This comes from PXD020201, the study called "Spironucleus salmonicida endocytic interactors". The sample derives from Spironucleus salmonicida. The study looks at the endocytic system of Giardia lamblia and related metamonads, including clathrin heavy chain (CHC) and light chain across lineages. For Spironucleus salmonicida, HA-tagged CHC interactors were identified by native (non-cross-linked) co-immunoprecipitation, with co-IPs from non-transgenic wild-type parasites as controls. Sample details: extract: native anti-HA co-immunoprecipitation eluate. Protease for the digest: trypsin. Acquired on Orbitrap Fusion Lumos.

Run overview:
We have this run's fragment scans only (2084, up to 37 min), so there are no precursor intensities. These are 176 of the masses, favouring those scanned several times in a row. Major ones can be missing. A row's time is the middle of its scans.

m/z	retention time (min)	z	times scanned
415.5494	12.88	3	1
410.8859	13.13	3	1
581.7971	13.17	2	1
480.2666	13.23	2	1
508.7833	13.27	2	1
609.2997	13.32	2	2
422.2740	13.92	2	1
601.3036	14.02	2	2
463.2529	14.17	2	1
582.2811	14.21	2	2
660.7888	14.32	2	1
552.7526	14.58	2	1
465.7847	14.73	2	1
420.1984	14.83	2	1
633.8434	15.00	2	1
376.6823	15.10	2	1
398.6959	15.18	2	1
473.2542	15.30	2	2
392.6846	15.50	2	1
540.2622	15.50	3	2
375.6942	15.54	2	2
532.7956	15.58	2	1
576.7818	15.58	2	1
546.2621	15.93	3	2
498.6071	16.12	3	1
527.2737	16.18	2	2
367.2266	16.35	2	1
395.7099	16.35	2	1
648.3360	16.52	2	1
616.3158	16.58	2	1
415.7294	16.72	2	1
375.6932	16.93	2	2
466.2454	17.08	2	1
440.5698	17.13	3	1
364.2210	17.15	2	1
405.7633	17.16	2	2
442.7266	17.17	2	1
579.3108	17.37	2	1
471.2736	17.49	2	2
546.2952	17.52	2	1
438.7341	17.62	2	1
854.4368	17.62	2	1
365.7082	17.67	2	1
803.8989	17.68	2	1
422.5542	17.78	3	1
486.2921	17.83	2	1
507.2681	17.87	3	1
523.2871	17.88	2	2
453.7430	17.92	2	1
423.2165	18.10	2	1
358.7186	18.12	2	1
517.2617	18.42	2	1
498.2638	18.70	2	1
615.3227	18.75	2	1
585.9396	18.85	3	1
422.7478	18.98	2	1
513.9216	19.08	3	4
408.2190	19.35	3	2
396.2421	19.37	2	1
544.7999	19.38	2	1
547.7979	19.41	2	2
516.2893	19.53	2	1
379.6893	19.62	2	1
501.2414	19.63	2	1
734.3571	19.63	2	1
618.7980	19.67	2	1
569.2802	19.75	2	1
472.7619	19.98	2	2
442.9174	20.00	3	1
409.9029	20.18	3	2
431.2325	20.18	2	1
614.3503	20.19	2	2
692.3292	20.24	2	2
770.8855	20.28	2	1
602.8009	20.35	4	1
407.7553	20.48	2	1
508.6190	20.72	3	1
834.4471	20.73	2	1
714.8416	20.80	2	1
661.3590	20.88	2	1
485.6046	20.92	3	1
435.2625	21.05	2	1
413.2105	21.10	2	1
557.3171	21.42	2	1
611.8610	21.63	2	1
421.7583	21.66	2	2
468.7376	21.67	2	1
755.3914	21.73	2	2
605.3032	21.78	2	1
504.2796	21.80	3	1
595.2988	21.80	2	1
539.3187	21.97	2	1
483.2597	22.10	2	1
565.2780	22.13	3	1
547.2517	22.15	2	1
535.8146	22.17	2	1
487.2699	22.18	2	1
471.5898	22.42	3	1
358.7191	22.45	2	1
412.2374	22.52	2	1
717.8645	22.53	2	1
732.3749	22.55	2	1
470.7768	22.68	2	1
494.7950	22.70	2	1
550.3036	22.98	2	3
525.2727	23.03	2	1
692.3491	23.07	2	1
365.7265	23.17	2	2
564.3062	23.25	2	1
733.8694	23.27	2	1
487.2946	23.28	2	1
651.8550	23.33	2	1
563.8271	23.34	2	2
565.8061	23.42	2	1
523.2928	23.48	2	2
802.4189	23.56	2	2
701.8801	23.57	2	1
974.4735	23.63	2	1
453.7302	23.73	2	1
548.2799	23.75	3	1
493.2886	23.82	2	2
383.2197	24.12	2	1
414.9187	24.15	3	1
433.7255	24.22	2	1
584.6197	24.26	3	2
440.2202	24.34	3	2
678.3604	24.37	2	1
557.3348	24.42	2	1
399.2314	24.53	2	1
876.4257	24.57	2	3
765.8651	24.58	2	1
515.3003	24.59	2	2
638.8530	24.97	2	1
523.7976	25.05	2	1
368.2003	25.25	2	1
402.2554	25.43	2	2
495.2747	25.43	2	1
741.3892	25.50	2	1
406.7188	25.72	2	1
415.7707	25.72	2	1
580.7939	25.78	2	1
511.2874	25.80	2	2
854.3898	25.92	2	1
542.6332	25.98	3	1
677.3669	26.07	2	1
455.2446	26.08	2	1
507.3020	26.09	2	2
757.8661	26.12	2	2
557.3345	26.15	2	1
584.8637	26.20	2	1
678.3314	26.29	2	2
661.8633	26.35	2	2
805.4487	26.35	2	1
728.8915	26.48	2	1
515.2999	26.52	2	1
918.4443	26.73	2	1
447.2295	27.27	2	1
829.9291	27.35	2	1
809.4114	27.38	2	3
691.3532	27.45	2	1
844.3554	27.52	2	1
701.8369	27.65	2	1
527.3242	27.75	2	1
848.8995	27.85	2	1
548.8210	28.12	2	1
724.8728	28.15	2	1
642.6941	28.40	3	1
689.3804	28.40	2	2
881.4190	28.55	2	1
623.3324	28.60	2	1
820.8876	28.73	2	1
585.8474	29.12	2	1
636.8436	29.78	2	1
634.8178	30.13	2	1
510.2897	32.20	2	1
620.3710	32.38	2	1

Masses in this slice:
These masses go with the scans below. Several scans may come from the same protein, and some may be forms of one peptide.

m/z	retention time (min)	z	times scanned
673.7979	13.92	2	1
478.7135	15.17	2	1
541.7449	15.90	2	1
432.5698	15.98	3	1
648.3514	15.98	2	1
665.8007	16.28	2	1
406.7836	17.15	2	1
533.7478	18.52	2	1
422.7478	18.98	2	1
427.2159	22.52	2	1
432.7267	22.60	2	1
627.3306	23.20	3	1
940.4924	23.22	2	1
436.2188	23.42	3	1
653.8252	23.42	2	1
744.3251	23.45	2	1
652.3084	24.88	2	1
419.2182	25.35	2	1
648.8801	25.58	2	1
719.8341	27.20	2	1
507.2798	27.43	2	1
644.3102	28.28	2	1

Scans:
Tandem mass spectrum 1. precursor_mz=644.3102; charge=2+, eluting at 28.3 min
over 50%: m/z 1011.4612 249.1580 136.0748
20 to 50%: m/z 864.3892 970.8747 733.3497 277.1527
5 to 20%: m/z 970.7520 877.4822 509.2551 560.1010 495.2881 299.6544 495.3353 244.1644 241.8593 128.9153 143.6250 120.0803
Sequence: YIFMTMQEPK
Match confidence: strong
Assigned peaks:
* 244.1644 = y_2
* 733.3497 = y_6
* 864.3892 = y_7
* 1011.4612 = y_8
* 277.1527 = b_2
* 249.1580 = a_2
* 120.0803 = imm(F)
* 136.0748 = imm(Y)

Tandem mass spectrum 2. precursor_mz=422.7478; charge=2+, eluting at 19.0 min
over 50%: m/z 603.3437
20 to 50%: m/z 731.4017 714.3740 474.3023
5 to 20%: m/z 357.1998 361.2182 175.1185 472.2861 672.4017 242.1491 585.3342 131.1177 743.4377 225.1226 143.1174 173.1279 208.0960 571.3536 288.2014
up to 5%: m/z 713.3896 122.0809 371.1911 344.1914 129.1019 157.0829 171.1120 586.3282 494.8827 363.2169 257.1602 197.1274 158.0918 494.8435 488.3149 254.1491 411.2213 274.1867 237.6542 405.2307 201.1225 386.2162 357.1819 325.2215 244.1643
Sequence: IQEISVR
Match confidence: strong
Other possibilities: LQELSVR, very weak
I/L variants: identical fragment masses.
Assigned peaks under the best match:
* 175.1185 = y_1
* 274.1867 = y_2
* 361.2182 = y_3
* 474.3023 = y_4
* 237.6542 = y_4^2
* 603.3437 = y_5
* 731.4017 = y_6
* 242.1491 = b_2
* 371.1911 = b_3
* 158.0918 = y_1-NH3
* 257.1602 = y_2-NH3
* 344.1914 = y_3-NH3
* 585.3342 = y_5-H2O
* 713.3896 = y_6-H2O
* 714.3740 = y_6-NH3
* 357.1998 = y_6-H2O^2
* 225.1226 = b_2-NH3
* 173.1279 = internal IS-CO
* 201.1225 = internal IS

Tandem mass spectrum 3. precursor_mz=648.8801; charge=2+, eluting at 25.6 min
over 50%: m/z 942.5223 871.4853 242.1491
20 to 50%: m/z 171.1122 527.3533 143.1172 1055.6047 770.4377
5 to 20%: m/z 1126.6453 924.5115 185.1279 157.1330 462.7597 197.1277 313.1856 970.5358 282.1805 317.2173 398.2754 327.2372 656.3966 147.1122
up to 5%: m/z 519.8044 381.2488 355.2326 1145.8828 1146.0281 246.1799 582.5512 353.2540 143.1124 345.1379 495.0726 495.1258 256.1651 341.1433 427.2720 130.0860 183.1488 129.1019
Sequence: GIALATNEPIAVK
Match confidence: very strong
Assigned peaks:
* 147.1122 = y_1
* 246.1799 = y_2
* 317.2173 = y_3
* 527.3533 = y_5
* 656.3966 = y_6
* 770.4377 = y_7
* 871.4853 = y_8
* 942.5223 = y_9
* 1055.6047 = y_10
* 1126.6453 = y_11
* 171.1122 = b_2
* 242.1491 = b_3
* 355.2326 = b_4
* 129.1019 = y_1-H2O
* 130.0860 = y_1-NH3
* 924.5115 = y_9-H2O
* 462.7597 = y_9-H2O^2
* 143.1172 = a_2
* 327.2372 = a_4
* 157.1330 = internal IA-CO
* 185.1279 = internal IA
* 256.1651 = internal ALA
* 282.1805 = internal PIA
* 341.1433 = internal NEP
* 345.1379 = internal TNE
* 381.2488 = internal PIAV

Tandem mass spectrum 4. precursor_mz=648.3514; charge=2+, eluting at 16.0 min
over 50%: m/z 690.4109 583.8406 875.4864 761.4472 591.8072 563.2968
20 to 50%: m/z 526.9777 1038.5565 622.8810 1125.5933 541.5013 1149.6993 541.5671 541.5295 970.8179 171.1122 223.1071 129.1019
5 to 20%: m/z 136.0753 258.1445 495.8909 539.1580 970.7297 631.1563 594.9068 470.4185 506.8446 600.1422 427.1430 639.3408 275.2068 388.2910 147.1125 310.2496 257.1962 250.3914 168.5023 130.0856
Sequence: LGSYNASSQLKK
Match confidence: very strong
Assigned peaks:
* 147.1125 = y_1
* 275.2068 = y_2
* 388.2910 = y_3
* 690.4109 = y_6
* 761.4472 = y_7
* 875.4864 = y_8
* 1038.5565 = y_9
* 1125.5933 = y_10
* 563.2968 = y_10^2
* 591.8072 = y_11^2
* 171.1122 = b_2
* 258.1445 = b_3
* 129.1019 = y_1-H2O
* 130.0856 = y_1-NH3
* 257.1962 = y_2-H2O
* 639.3408 = parent-H2O^2
* 136.0753 = imm(Y)

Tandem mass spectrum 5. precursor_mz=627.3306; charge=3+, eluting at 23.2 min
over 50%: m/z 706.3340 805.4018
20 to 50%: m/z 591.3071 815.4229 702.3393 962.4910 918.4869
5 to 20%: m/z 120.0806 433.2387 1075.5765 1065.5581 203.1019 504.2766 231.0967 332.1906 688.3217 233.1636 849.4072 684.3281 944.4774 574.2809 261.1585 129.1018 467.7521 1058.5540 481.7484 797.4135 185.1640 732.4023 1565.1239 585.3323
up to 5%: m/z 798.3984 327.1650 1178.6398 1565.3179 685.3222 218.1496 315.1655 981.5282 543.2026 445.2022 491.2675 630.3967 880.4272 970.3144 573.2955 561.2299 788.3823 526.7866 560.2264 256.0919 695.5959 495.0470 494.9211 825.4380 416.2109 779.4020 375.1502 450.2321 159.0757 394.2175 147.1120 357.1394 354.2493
Sequence: TETNKQIFLVDSATNAK
Match confidence: very strong
Assigned peaks:
* 147.1120 = y_1
* 218.1496 = y_2
* 332.1906 = y_3
* 433.2387 = y_4
* 504.2766 = y_5
* 591.3071 = y_6
* 706.3340 = y_7
* 805.4018 = y_8
* 918.4869 = y_9
* 1065.5581 = y_10
* 1178.6398 = y_11
* 825.4380 = y_15^2
* 231.0967 = b_2
* 574.2809 = b_5
* 702.3393 = b_6
* 815.4229 = b_7
* 962.4910 = b_8
* 481.7484 = b_8^2
* 1075.5765 = b_9
* 129.1018 = y_1-H2O
* 315.1655 = y_3-NH3
* 416.2109 = y_4-NH3
* 573.2955 = y_6-H2O
* 688.3217 = y_7-H2O
* 788.3823 = y_8-NH3
* 684.3281 = b_6-H2O
* 797.4135 = b_7-H2O
* 798.3984 = b_7-NH3
* 944.4774 = b_8-H2O
* 1058.5540 = b_9-NH3
* 203.1019 = a_2
* 159.0757 = internal SA
* 233.1636 = internal IF-CO
* 261.1585 = internal IF
* 375.1502 = internal DSAT
* 120.0806 = imm(F)

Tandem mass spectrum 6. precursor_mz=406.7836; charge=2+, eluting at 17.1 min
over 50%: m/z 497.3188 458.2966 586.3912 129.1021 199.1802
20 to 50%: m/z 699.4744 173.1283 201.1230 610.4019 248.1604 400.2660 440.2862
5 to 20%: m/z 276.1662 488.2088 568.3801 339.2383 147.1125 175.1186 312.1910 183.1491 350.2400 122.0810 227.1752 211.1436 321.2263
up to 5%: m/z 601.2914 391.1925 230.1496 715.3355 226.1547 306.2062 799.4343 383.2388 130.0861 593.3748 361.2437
Sequence: LLKPITK
Match confidence: strong
Assigned peaks:
* 147.1125 = y_1
* 248.1604 = y_2
* 361.2437 = y_3
* 458.2966 = y_4
* 586.3912 = y_5
* 699.4744 = y_6
* 350.2400 = y_6^2
* 227.1752 = b_2
* 129.1021 = y_1-H2O
* 130.0861 = y_1-NH3
* 230.1496 = y_2-H2O
* 440.2862 = y_4-H2O
* 568.3801 = y_5-H2O
* 199.1802 = a_2
* 183.1491 = internal PI-CO
* 211.1436 = internal PI
* 226.1547 = internal KP
* 312.1910 = internal PIT
* 339.2383 = internal LKP

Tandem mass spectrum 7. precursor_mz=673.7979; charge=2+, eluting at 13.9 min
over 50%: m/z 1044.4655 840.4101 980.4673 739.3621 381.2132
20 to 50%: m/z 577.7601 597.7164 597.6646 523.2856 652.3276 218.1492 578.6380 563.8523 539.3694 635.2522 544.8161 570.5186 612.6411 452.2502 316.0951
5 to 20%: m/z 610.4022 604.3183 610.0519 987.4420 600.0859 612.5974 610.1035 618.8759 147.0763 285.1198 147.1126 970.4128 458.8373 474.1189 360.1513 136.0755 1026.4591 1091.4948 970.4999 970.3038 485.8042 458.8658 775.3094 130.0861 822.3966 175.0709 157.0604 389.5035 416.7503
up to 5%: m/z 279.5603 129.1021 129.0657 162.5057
Sequence: SSQGM(ox)TSEAAYAK
Match confidence: very strong
Assigned peaks:
* 147.1126 = y_1
* 218.1492 = y_2
* 381.2132 = y_3
* 452.2502 = y_4
* 523.2856 = y_5
* 652.3276 = y_6
* 739.3621 = y_7
* 840.4101 = y_8
* 987.4420 = y_9
* 1044.4655 = y_10
* 175.0709 = b_2
* 360.1513 = b_4
* 129.1021 = y_1-H2O
* 130.0861 = y_1-NH3
* 822.3966 = y_8-H2O
* 970.4128 = y_9-NH3
* 980.4673 = y_10-CH4SO
* 1026.4591 = y_10-H2O
* 577.7601 = y_11-H2O^2
* 157.0604 = b_2-H2O
* 285.1198 = b_3-H2O
* 147.0763 = a_2
* 136.0755 = imm(Y)

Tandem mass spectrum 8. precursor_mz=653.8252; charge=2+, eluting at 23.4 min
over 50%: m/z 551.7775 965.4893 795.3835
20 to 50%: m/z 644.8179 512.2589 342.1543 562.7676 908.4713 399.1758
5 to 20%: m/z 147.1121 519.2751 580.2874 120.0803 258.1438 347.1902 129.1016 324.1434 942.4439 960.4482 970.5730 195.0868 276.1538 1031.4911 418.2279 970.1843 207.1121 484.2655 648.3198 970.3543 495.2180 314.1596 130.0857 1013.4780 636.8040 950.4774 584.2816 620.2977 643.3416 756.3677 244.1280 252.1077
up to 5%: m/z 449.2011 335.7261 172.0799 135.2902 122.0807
Sequence: FGHGIFETAAEK
Match confidence: very strong
Assigned peaks:
* 147.1121 = y_1
* 276.1538 = y_2
* 347.1902 = y_3
* 418.2279 = y_4
* 519.2751 = y_5
* 648.3198 = y_6
* 795.3835 = y_7
* 908.4713 = y_8
* 965.4893 = y_9
* 551.7775 = y_10^2
* 580.2874 = y_11^2
* 342.1543 = b_3
* 399.1758 = b_4
* 512.2589 = b_5
* 960.4482 = b_9
* 1031.4911 = b_10
* 129.1016 = y_1-H2O
* 130.0857 = y_1-NH3
* 258.1438 = y_2-H2O
* 324.1434 = b_3-H2O
* 942.4439 = b_9-H2O
* 1013.4780 = b_10-H2O
* 314.1596 = a_3
* 484.2655 = a_5
* 644.8179 = parent-H2O^2
* 195.0868 = internal GH
* 244.1280 = internal TAA
* 252.1077 = internal GHG
* 449.2011 = internal FETA
* 120.0803 = imm(F)

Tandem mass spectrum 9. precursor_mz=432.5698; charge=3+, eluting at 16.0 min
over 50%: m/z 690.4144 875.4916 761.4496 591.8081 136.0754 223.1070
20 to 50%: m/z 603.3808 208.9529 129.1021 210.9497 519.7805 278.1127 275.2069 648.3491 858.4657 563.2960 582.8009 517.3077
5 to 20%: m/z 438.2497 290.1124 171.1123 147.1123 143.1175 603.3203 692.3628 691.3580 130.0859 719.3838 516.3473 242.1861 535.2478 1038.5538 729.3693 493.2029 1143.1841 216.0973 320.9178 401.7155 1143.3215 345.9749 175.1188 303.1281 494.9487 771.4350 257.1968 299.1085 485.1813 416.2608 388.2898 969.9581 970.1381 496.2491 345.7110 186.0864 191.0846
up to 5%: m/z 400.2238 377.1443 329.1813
Same neutral mass as scan 4, in a different charge state and at about the same time. The peaks in common include that scan's y_2, y_3, y_6, y_7, y_8, y_9, y_10^2 and y_11^2.
Sequence: LGSYNASSQLKK
Match confidence: very strong
Assigned peaks:
* 147.1123 = y_1
* 275.2069 = y_2
* 388.2898 = y_3
* 516.3473 = y_4
* 603.3808 = y_5
* 690.4144 = y_6
* 345.7110 = y_6^2
* 761.4496 = y_7
* 875.4916 = y_8
* 438.2497 = y_8^2
* 1038.5538 = y_9
* 519.7805 = y_9^2
* 563.2960 = y_10^2
* 591.8081 = y_11^2
* 171.1123 = b_2
* 535.2478 = b_5
* 129.1021 = y_1-H2O
* 130.0859 = y_1-NH3
* 257.1968 = y_2-H2O
* 858.4657 = y_8-NH3
* 582.8009 = y_11-H2O^2
* 143.1175 = a_2
* 648.3491 = parent^2
* 186.0864 = internal NA
* 216.0973 = internal SQ
* 242.1861 = internal LK
* 278.1127 = internal YN
* 303.1281 = internal SSQ
* 329.1813 = internal SQL
* 136.0754 = imm(Y)

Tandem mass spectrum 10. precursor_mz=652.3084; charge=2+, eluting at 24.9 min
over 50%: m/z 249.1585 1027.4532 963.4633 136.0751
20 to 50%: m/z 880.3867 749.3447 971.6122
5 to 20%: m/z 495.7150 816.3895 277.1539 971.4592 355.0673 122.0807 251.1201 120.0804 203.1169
Relative to scan 1, this peptide measures about 16.00 Da heavier. Recurring here: scan 1's b_2. Moved by the same mass: that scan's y_6 to 749.3447, y_7 to 880.3867, y_8 to 1027.4532.
Sequence: YIFMTM(ox)QEPK
Match confidence: strong
Assigned peaks:
* 749.3447 = y_6
* 880.3867 = y_7
* 1027.4532 = y_8
* 277.1539 = b_2
* 816.3895 = y_7-CH4SO
* 963.4633 = y_8-CH4SO
* 249.1585 = a_2
* 120.0804 = imm(F)
* 136.0751 = imm(Y)

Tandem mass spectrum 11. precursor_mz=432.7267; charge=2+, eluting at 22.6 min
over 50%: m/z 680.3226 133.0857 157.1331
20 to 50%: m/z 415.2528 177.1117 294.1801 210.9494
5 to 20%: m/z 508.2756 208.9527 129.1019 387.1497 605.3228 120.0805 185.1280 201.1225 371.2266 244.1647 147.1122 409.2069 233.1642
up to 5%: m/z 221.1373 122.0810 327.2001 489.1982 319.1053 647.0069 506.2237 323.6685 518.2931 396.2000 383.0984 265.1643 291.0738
Sequence: AIGDVDFK
Match confidence: very strong
Assigned peaks:
* 147.1122 = y_1
* 294.1801 = y_2
* 409.2069 = y_3
* 508.2756 = y_4
* 680.3226 = y_6
* 185.1280 = b_2
* 129.1019 = y_1-H2O
* 157.1331 = a_2
* 387.1497 = internal GDVD
* 120.0805 = imm(F)

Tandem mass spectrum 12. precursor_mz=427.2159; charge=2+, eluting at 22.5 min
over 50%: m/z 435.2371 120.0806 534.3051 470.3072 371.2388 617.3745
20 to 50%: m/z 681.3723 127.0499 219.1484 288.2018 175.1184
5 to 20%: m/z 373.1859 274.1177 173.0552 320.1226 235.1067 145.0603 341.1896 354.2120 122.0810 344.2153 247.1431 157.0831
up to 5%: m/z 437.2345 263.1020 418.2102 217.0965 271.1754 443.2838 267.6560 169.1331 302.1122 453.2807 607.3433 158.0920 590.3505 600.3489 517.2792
Sequence: GDFVM(ox)IR
Match confidence: very strong
Assigned peaks:
* 175.1184 = y_1
* 288.2018 = y_2
* 435.2371 = y_3
* 534.3051 = y_4
* 267.6560 = y_4^2
* 681.3723 = y_5
* 341.1896 = y_5^2
* 173.0552 = b_2
* 320.1226 = b_3
* 158.0920 = y_1-NH3
* 271.1754 = y_2-NH3
* 371.2388 = y_3-CH4SO
* 470.3072 = y_4-CH4SO
* 517.2792 = y_4-NH3
* 617.3745 = y_5-CH4SO
* 302.1122 = b_3-H2O
* 145.0603 = a_2
* 418.2102 = parent-H2O^2
* 219.1484 = internal FV-CO
* 235.1067 = internal DF-CO
* 247.1431 = internal FV
* 263.1020 = internal DF
* 120.0806 = imm(F)

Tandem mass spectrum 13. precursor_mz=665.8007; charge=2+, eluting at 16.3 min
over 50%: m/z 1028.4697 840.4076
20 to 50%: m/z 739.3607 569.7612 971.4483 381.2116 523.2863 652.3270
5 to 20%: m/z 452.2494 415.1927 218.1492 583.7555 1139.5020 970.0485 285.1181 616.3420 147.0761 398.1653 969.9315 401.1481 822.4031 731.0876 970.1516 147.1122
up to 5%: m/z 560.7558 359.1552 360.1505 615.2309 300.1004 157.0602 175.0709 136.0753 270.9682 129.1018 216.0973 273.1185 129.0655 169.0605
Relative to scan 7, this peptide measures about 15.99 Da lighter. Recurring here: that scan's y_1, y_2, y_3, y_4, y_5, y_6, y_7 and y_8. Moved by the same mass: scan 7's y_9 to 971.4483, y_10 to 1028.4697.
Sequence: SSQGMTSEAAYAK
Match confidence: very strong
Assigned peaks:
* 147.1122 = y_1
* 218.1492 = y_2
* 381.2116 = y_3
* 452.2494 = y_4
* 523.2863 = y_5
* 652.3270 = y_6
* 739.3607 = y_7
* 840.4076 = y_8
* 971.4483 = y_9
* 1028.4697 = y_10
* 175.0709 = b_2
* 360.1505 = b_4
* 129.1018 = y_1-H2O
* 822.4031 = y_8-H2O
* 1139.5020 = y_11-NH3
* 569.7612 = y_11-H2O^2
* 157.0602 = b_2-H2O
* 285.1181 = b_3-H2O
* 147.0761 = a_2
* 216.0973 = internal SQ
* 273.1185 = internal SQG
* 359.1552 = internal SEAA
* 136.0753 = imm(Y)

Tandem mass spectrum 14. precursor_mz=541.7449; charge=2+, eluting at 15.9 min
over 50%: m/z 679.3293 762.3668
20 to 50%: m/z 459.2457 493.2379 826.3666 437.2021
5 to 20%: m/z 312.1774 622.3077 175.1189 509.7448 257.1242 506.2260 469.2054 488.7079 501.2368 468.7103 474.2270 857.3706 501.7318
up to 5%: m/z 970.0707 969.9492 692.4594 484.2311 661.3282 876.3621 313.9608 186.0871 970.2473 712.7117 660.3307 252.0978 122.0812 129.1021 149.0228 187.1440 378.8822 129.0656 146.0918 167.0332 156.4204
Sequence: AGQM(ox)GYFHR
Match confidence: very strong
Assigned peaks:
* 175.1189 = y_1
* 312.1774 = y_2
* 459.2457 = y_3
* 622.3077 = y_4
* 679.3293 = y_5
* 826.3666 = y_6
* 506.2260 = y_8^2
* 129.0656 = b_2
* 257.1242 = b_3
* 762.3668 = y_6-CH4SO
* 469.2054 = y_7-NH3^2
* 474.2270 = y_8-CH4SO^2
* 509.7448 = parent-CH4SO^2
* 186.0871 = internal GQ

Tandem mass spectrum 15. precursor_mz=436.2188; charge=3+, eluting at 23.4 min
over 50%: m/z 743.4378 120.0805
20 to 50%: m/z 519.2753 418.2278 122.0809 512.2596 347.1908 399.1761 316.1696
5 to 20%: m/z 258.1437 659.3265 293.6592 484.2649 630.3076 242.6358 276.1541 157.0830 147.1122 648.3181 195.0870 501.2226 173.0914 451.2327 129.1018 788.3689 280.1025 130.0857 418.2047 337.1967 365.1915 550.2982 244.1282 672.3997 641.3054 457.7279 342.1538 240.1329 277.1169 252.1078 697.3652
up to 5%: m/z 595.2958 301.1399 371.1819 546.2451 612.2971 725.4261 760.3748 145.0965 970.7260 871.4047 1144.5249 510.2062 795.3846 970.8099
The same neutral mass as scan 8, in a different charge state and at about the same time. Recurring here: scan 8's b_5, y_1, y_2, y_3, y_4, y_5, y_6 and y_7.
Sequence: FGHGIFETAAEK
Match confidence: very strong
Assigned peaks:
* 147.1122 = y_1
* 276.1541 = y_2
* 347.1908 = y_3
* 418.2278 = y_4
* 519.2753 = y_5
* 648.3181 = y_6
* 795.3846 = y_7
* 342.1538 = b_3
* 399.1761 = b_4
* 512.2596 = b_5
* 659.3265 = b_6
* 788.3689 = b_7
* 129.1018 = y_1-H2O
* 130.0857 = y_1-NH3
* 258.1437 = y_2-H2O
* 630.3076 = y_6-H2O
* 871.4047 = b_8-H2O
* 371.1819 = a_4
* 484.2649 = a_5
* 760.3748 = a_7
* 145.0965 = internal TA-CO
* 173.0914 = internal TA
* 195.0870 = internal GH
* 244.1282 = internal TAA
* 252.1078 = internal GHG
* 277.1169 = internal FE
* 365.1915 = internal GHGI
* 120.0805 = imm(F)

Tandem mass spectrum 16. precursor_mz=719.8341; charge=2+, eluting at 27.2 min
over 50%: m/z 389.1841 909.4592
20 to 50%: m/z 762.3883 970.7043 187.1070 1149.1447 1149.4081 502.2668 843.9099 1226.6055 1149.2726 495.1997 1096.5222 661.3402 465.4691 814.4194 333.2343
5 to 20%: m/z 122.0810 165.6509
Sequence: DVEDAFTMQNIR
Match confidence: strong
Assigned peaks:
* 661.3402 = y_5
* 762.3883 = y_6
* 909.4592 = y_7
* 187.1070 = a_2

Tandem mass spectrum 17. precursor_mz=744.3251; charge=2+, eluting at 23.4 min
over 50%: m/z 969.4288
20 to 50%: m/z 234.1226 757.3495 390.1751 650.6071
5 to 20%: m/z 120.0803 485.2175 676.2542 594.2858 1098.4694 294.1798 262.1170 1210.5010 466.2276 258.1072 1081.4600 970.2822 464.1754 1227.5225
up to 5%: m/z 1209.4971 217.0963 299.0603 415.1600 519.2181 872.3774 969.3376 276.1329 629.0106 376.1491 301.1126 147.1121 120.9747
Sequence: NFQEPDYGAGDFK
Match confidence: very strong
Assigned peaks:
* 147.1121 = y_1
* 294.1798 = y_2
* 466.2276 = y_4
* 594.2858 = y_6
* 757.3495 = y_7
* 872.3774 = y_8
* 969.4288 = y_9
* 485.2175 = y_9^2
* 1098.4694 = y_10
* 262.1170 = b_2
* 390.1751 = b_3
* 519.2181 = b_4
* 1209.4971 = y_11-NH3
* 234.1226 = a_2
* 258.1072 = internal QE
* 276.1329 = internal FQ
* 301.1126 = internal GAGD
* 376.1491 = internal PDY
* 120.0803 = imm(F)

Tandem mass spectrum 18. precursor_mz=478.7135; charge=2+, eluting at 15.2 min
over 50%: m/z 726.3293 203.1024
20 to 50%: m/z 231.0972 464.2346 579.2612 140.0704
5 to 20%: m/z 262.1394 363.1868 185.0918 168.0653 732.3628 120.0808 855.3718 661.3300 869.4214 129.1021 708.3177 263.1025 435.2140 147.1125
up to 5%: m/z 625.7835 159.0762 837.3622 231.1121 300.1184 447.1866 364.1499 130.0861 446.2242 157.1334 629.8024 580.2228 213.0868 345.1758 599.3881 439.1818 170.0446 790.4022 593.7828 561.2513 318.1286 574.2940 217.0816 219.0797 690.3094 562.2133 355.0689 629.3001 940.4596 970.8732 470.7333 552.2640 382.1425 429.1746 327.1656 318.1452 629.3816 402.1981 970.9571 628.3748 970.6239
Sequence: TEFDTTDK
Match confidence: very strong
Assigned peaks:
* 147.1125 = y_1
* 262.1394 = y_2
* 363.1868 = y_3
* 464.2346 = y_4
* 579.2612 = y_5
* 726.3293 = y_6
* 855.3718 = y_7
* 231.0972 = b_2
* 129.1021 = y_1-H2O
* 130.0861 = y_1-NH3
* 345.1758 = y_3-H2O
* 446.2242 = y_4-H2O
* 561.2513 = y_5-H2O
* 708.3177 = y_6-H2O
* 837.3622 = y_7-H2O
* 213.0868 = b_2-H2O
* 203.1024 = a_2
* 217.0816 = internal DT
* 263.1025 = internal FD
* 300.1184 = internal DTT-H2O
* 318.1286 = internal DTT
* 364.1499 = internal FDT
* 120.0808 = imm(F)

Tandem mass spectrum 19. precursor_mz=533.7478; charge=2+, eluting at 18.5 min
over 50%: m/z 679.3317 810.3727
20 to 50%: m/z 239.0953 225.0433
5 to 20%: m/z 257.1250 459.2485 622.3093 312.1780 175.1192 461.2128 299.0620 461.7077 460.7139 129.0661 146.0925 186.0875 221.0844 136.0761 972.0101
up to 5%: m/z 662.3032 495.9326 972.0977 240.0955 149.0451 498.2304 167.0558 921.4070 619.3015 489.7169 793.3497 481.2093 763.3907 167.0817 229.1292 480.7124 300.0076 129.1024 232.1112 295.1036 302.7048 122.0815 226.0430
Against scan 14, the neutral mass is about 15.99 Da lighter. The peaks in common include scan 14's b_2, b_3, y_1, y_2, y_3, y_4 and y_5. Shifted by that mass, divided by the ion's charge: scan 14's y_6 to 810.3727, y_8^2 to 498.2304.
Sequence: AGQMGYFHR
Match confidence: very strong
Assigned peaks:
* 175.1192 = y_1
* 312.1780 = y_2
* 459.2485 = y_3
* 622.3093 = y_4
* 679.3317 = y_5
* 810.3727 = y_6
* 498.2304 = y_8^2
* 129.0661 = b_2
* 257.1250 = b_3
* 662.3032 = y_5-NH3
* 793.3497 = y_6-NH3
* 921.4070 = y_7-NH3
* 489.7169 = y_8-NH3^2
* 240.0955 = b_3-NH3
* 229.1292 = a_3
* 186.0875 = internal GQ
* 136.0761 = imm(Y)

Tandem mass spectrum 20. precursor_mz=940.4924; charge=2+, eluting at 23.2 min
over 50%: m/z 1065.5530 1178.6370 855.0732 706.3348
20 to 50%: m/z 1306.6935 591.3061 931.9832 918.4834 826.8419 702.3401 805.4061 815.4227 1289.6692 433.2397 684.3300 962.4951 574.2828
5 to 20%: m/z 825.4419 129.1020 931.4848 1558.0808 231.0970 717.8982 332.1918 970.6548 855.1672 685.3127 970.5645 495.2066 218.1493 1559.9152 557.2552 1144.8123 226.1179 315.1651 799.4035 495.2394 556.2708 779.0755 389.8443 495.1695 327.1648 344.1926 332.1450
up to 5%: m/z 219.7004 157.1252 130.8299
Same neutral mass as scan 5, in a different charge state and at about the same time. The peaks in common include that scan's y_4, y_6, y_7, y_8, y_9, y_10, y_11 and y_15^2.
Sequence: TETNKQIFLVDSATNAK
Match confidence: very strong
Assigned peaks:
* 218.1493 = y_2
* 332.1918 = y_3
* 433.2397 = y_4
* 591.3061 = y_6
* 706.3348 = y_7
* 805.4061 = y_8
* 918.4834 = y_9
* 1065.5530 = y_10
* 1178.6370 = y_11
* 1306.6935 = y_12
* 717.8982 = y_13^2
* 825.4419 = y_15^2
* 231.0970 = b_2
* 332.1450 = b_3
* 574.2828 = b_5
* 702.3401 = b_6
* 815.4227 = b_7
* 962.4951 = b_8
* 1289.6692 = b_11
* 129.1020 = y_1-H2O
* 315.1651 = y_3-NH3
* 556.2708 = b_5-H2O
* 557.2552 = b_5-NH3
* 684.3300 = b_6-H2O
* 685.3127 = b_6-NH3
* 931.4848 = parent-H2O^2
* 931.9832 = parent-NH3^2
* 344.1926 = internal TNK

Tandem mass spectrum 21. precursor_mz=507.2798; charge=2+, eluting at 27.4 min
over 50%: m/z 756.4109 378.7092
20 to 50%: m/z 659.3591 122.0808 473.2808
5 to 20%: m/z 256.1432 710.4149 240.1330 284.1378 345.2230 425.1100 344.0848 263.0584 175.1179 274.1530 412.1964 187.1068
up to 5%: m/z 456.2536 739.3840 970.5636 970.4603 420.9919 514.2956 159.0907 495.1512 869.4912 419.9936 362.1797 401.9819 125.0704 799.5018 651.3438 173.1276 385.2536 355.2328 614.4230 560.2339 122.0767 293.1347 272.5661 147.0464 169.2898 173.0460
Sequence: GSLPWQGLR
Match confidence: strong
Other possibilities: GSLPWQGIR, very weak
I/L variants: identical fragment masses.
Assigned peaks under the best match:
* 175.1179 = y_1
* 345.2230 = y_3
* 473.2808 = y_4
* 659.3591 = y_5
* 756.4109 = y_6
* 378.7092 = y_6^2
* 869.4912 = y_7
* 456.2536 = y_4-NH3
* 739.3840 = y_6-NH3
* 240.1330 = b_3-H2O
* 256.1432 = internal PW-CO
* 284.1378 = internal PW
* 412.1964 = internal PWQ
* 159.0907 = imm(W)

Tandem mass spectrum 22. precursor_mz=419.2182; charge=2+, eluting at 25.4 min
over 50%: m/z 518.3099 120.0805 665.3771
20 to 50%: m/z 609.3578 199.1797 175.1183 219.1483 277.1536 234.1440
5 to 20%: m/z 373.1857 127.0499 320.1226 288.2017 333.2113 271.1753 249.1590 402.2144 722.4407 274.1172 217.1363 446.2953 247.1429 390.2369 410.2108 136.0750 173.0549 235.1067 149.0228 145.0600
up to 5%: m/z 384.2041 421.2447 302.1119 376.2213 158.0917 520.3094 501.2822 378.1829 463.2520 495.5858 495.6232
Against scan 12, this peptide measures about 16.00 Da lighter. Recurring here: that scan's b_2, b_3, y_1 and y_2. Moved by the same mass: scan 12's y_4 to 518.3099, y_5 to 665.3771.
Sequence: GDFVMIR
Match confidence: strong
Assigned peaks:
* 175.1183 = y_1
* 288.2017 = y_2
* 518.3099 = y_4
* 665.3771 = y_5
* 173.0549 = b_2
* 320.1226 = b_3
* 158.0917 = y_1-NH3
* 271.1753 = y_2-NH3
* 402.2144 = y_3-NH3
* 501.2822 = y_4-NH3
* 302.1119 = b_3-H2O
* 145.0600 = a_2
* 410.2108 = parent-H2O^2
* 219.1483 = internal FV-CO
* 247.1429 = internal FV
* 378.1829 = internal FVM
* 120.0805 = imm(F)

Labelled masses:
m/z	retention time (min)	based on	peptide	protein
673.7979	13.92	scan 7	SSQGM(ox)TSEAAYAK	asparaginase (V6LVX1)
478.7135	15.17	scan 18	TEFDTTDK	Ribosomal protein L3 (V6LM36)
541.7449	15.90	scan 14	AGQM(ox)GYFHR	Ribosomal protein L3 (V6LM36)
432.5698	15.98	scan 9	LGSYNASSQLKK	asparaginase (V6LVX1)
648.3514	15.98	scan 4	LGSYNASSQLKK	asparaginase (V6LVX1)
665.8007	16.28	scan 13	SSQGMTSEAAYAK	asparaginase (V6LVX1)
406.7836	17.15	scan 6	LLKPITK	asparaginase (V6LVX1)
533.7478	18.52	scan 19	AGQMGYFHR	Ribosomal protein L3 (V6LM36)
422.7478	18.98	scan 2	IQEISVR	Protein phosphatase 2C (V6M715)
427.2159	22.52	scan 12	GDFVM(ox)IR	Ribosomal protein L3 (V6LM36)
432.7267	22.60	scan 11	AIGDVDFK	Protein phosphatase 2C (V6M715)
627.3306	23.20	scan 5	TETNKQIFLVDSATNAK	Ribosomal protein L3 (V6LM36)
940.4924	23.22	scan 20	TETNKQIFLVDSATNAK	Ribosomal protein L3 (V6LM36)
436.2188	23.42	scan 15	FGHGIFETAAEK	Ribosomal protein L3 (V6LM36)
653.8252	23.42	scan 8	FGHGIFETAAEK	Ribosomal protein L3 (V6LM36)
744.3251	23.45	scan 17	NFQEPDYGAGDFK	asparaginase (V6LVX1)
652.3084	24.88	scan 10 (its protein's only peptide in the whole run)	YIFMTM(ox)QEPK	EH domain binding protein epsin (V6LBL0) (rests on one peptide)
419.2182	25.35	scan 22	GDFVMIR	Ribosomal protein L3 (V6LM36)
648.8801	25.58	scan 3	GIALATNEPIAVK	Kinase, CK1 Casein kinase (V6LN74)
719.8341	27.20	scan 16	DVEDAFTMQNIR	asparaginase (V6LVX1)
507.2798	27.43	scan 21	GSLPWQGLR	Kinase, CK1 Casein kinase (V6LN74)
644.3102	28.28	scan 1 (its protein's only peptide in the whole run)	YIFMTMQEPK	EH domain binding protein epsin (V6LBL0) (rests on one peptide)

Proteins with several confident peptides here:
- Scans 2 and 11: 2 peptides of Protein phosphatase 2C (SS50377_10421, V6M715). These scans cover residues 35-41 and 250-257 of its 387 residues.
- Scans 3 and 21: 2 peptides of Kinase, CK1 Casein kinase (SS50377_18472, V6LN74). These scans cover residues 27-39 and 208-216 of its 377 residues.
- Scans 4, 6, 7, 9, 13, 16 and 17: 5 peptides of asparaginase (SS50377_11026, V6LVX1). These scans cover residues 78-84, 284-296, 369-380, 385-397 and 410-421 of its 425 residues.
- Scans 5, 8, 12, 14, 15, 18, 19, 20 and 22: 5 peptides of Ribosomal protein L3 (SS50377_14282, V6LM36). These scans cover residues 266-291, 295-302, 318-324 and 361-372 of its 383 residues.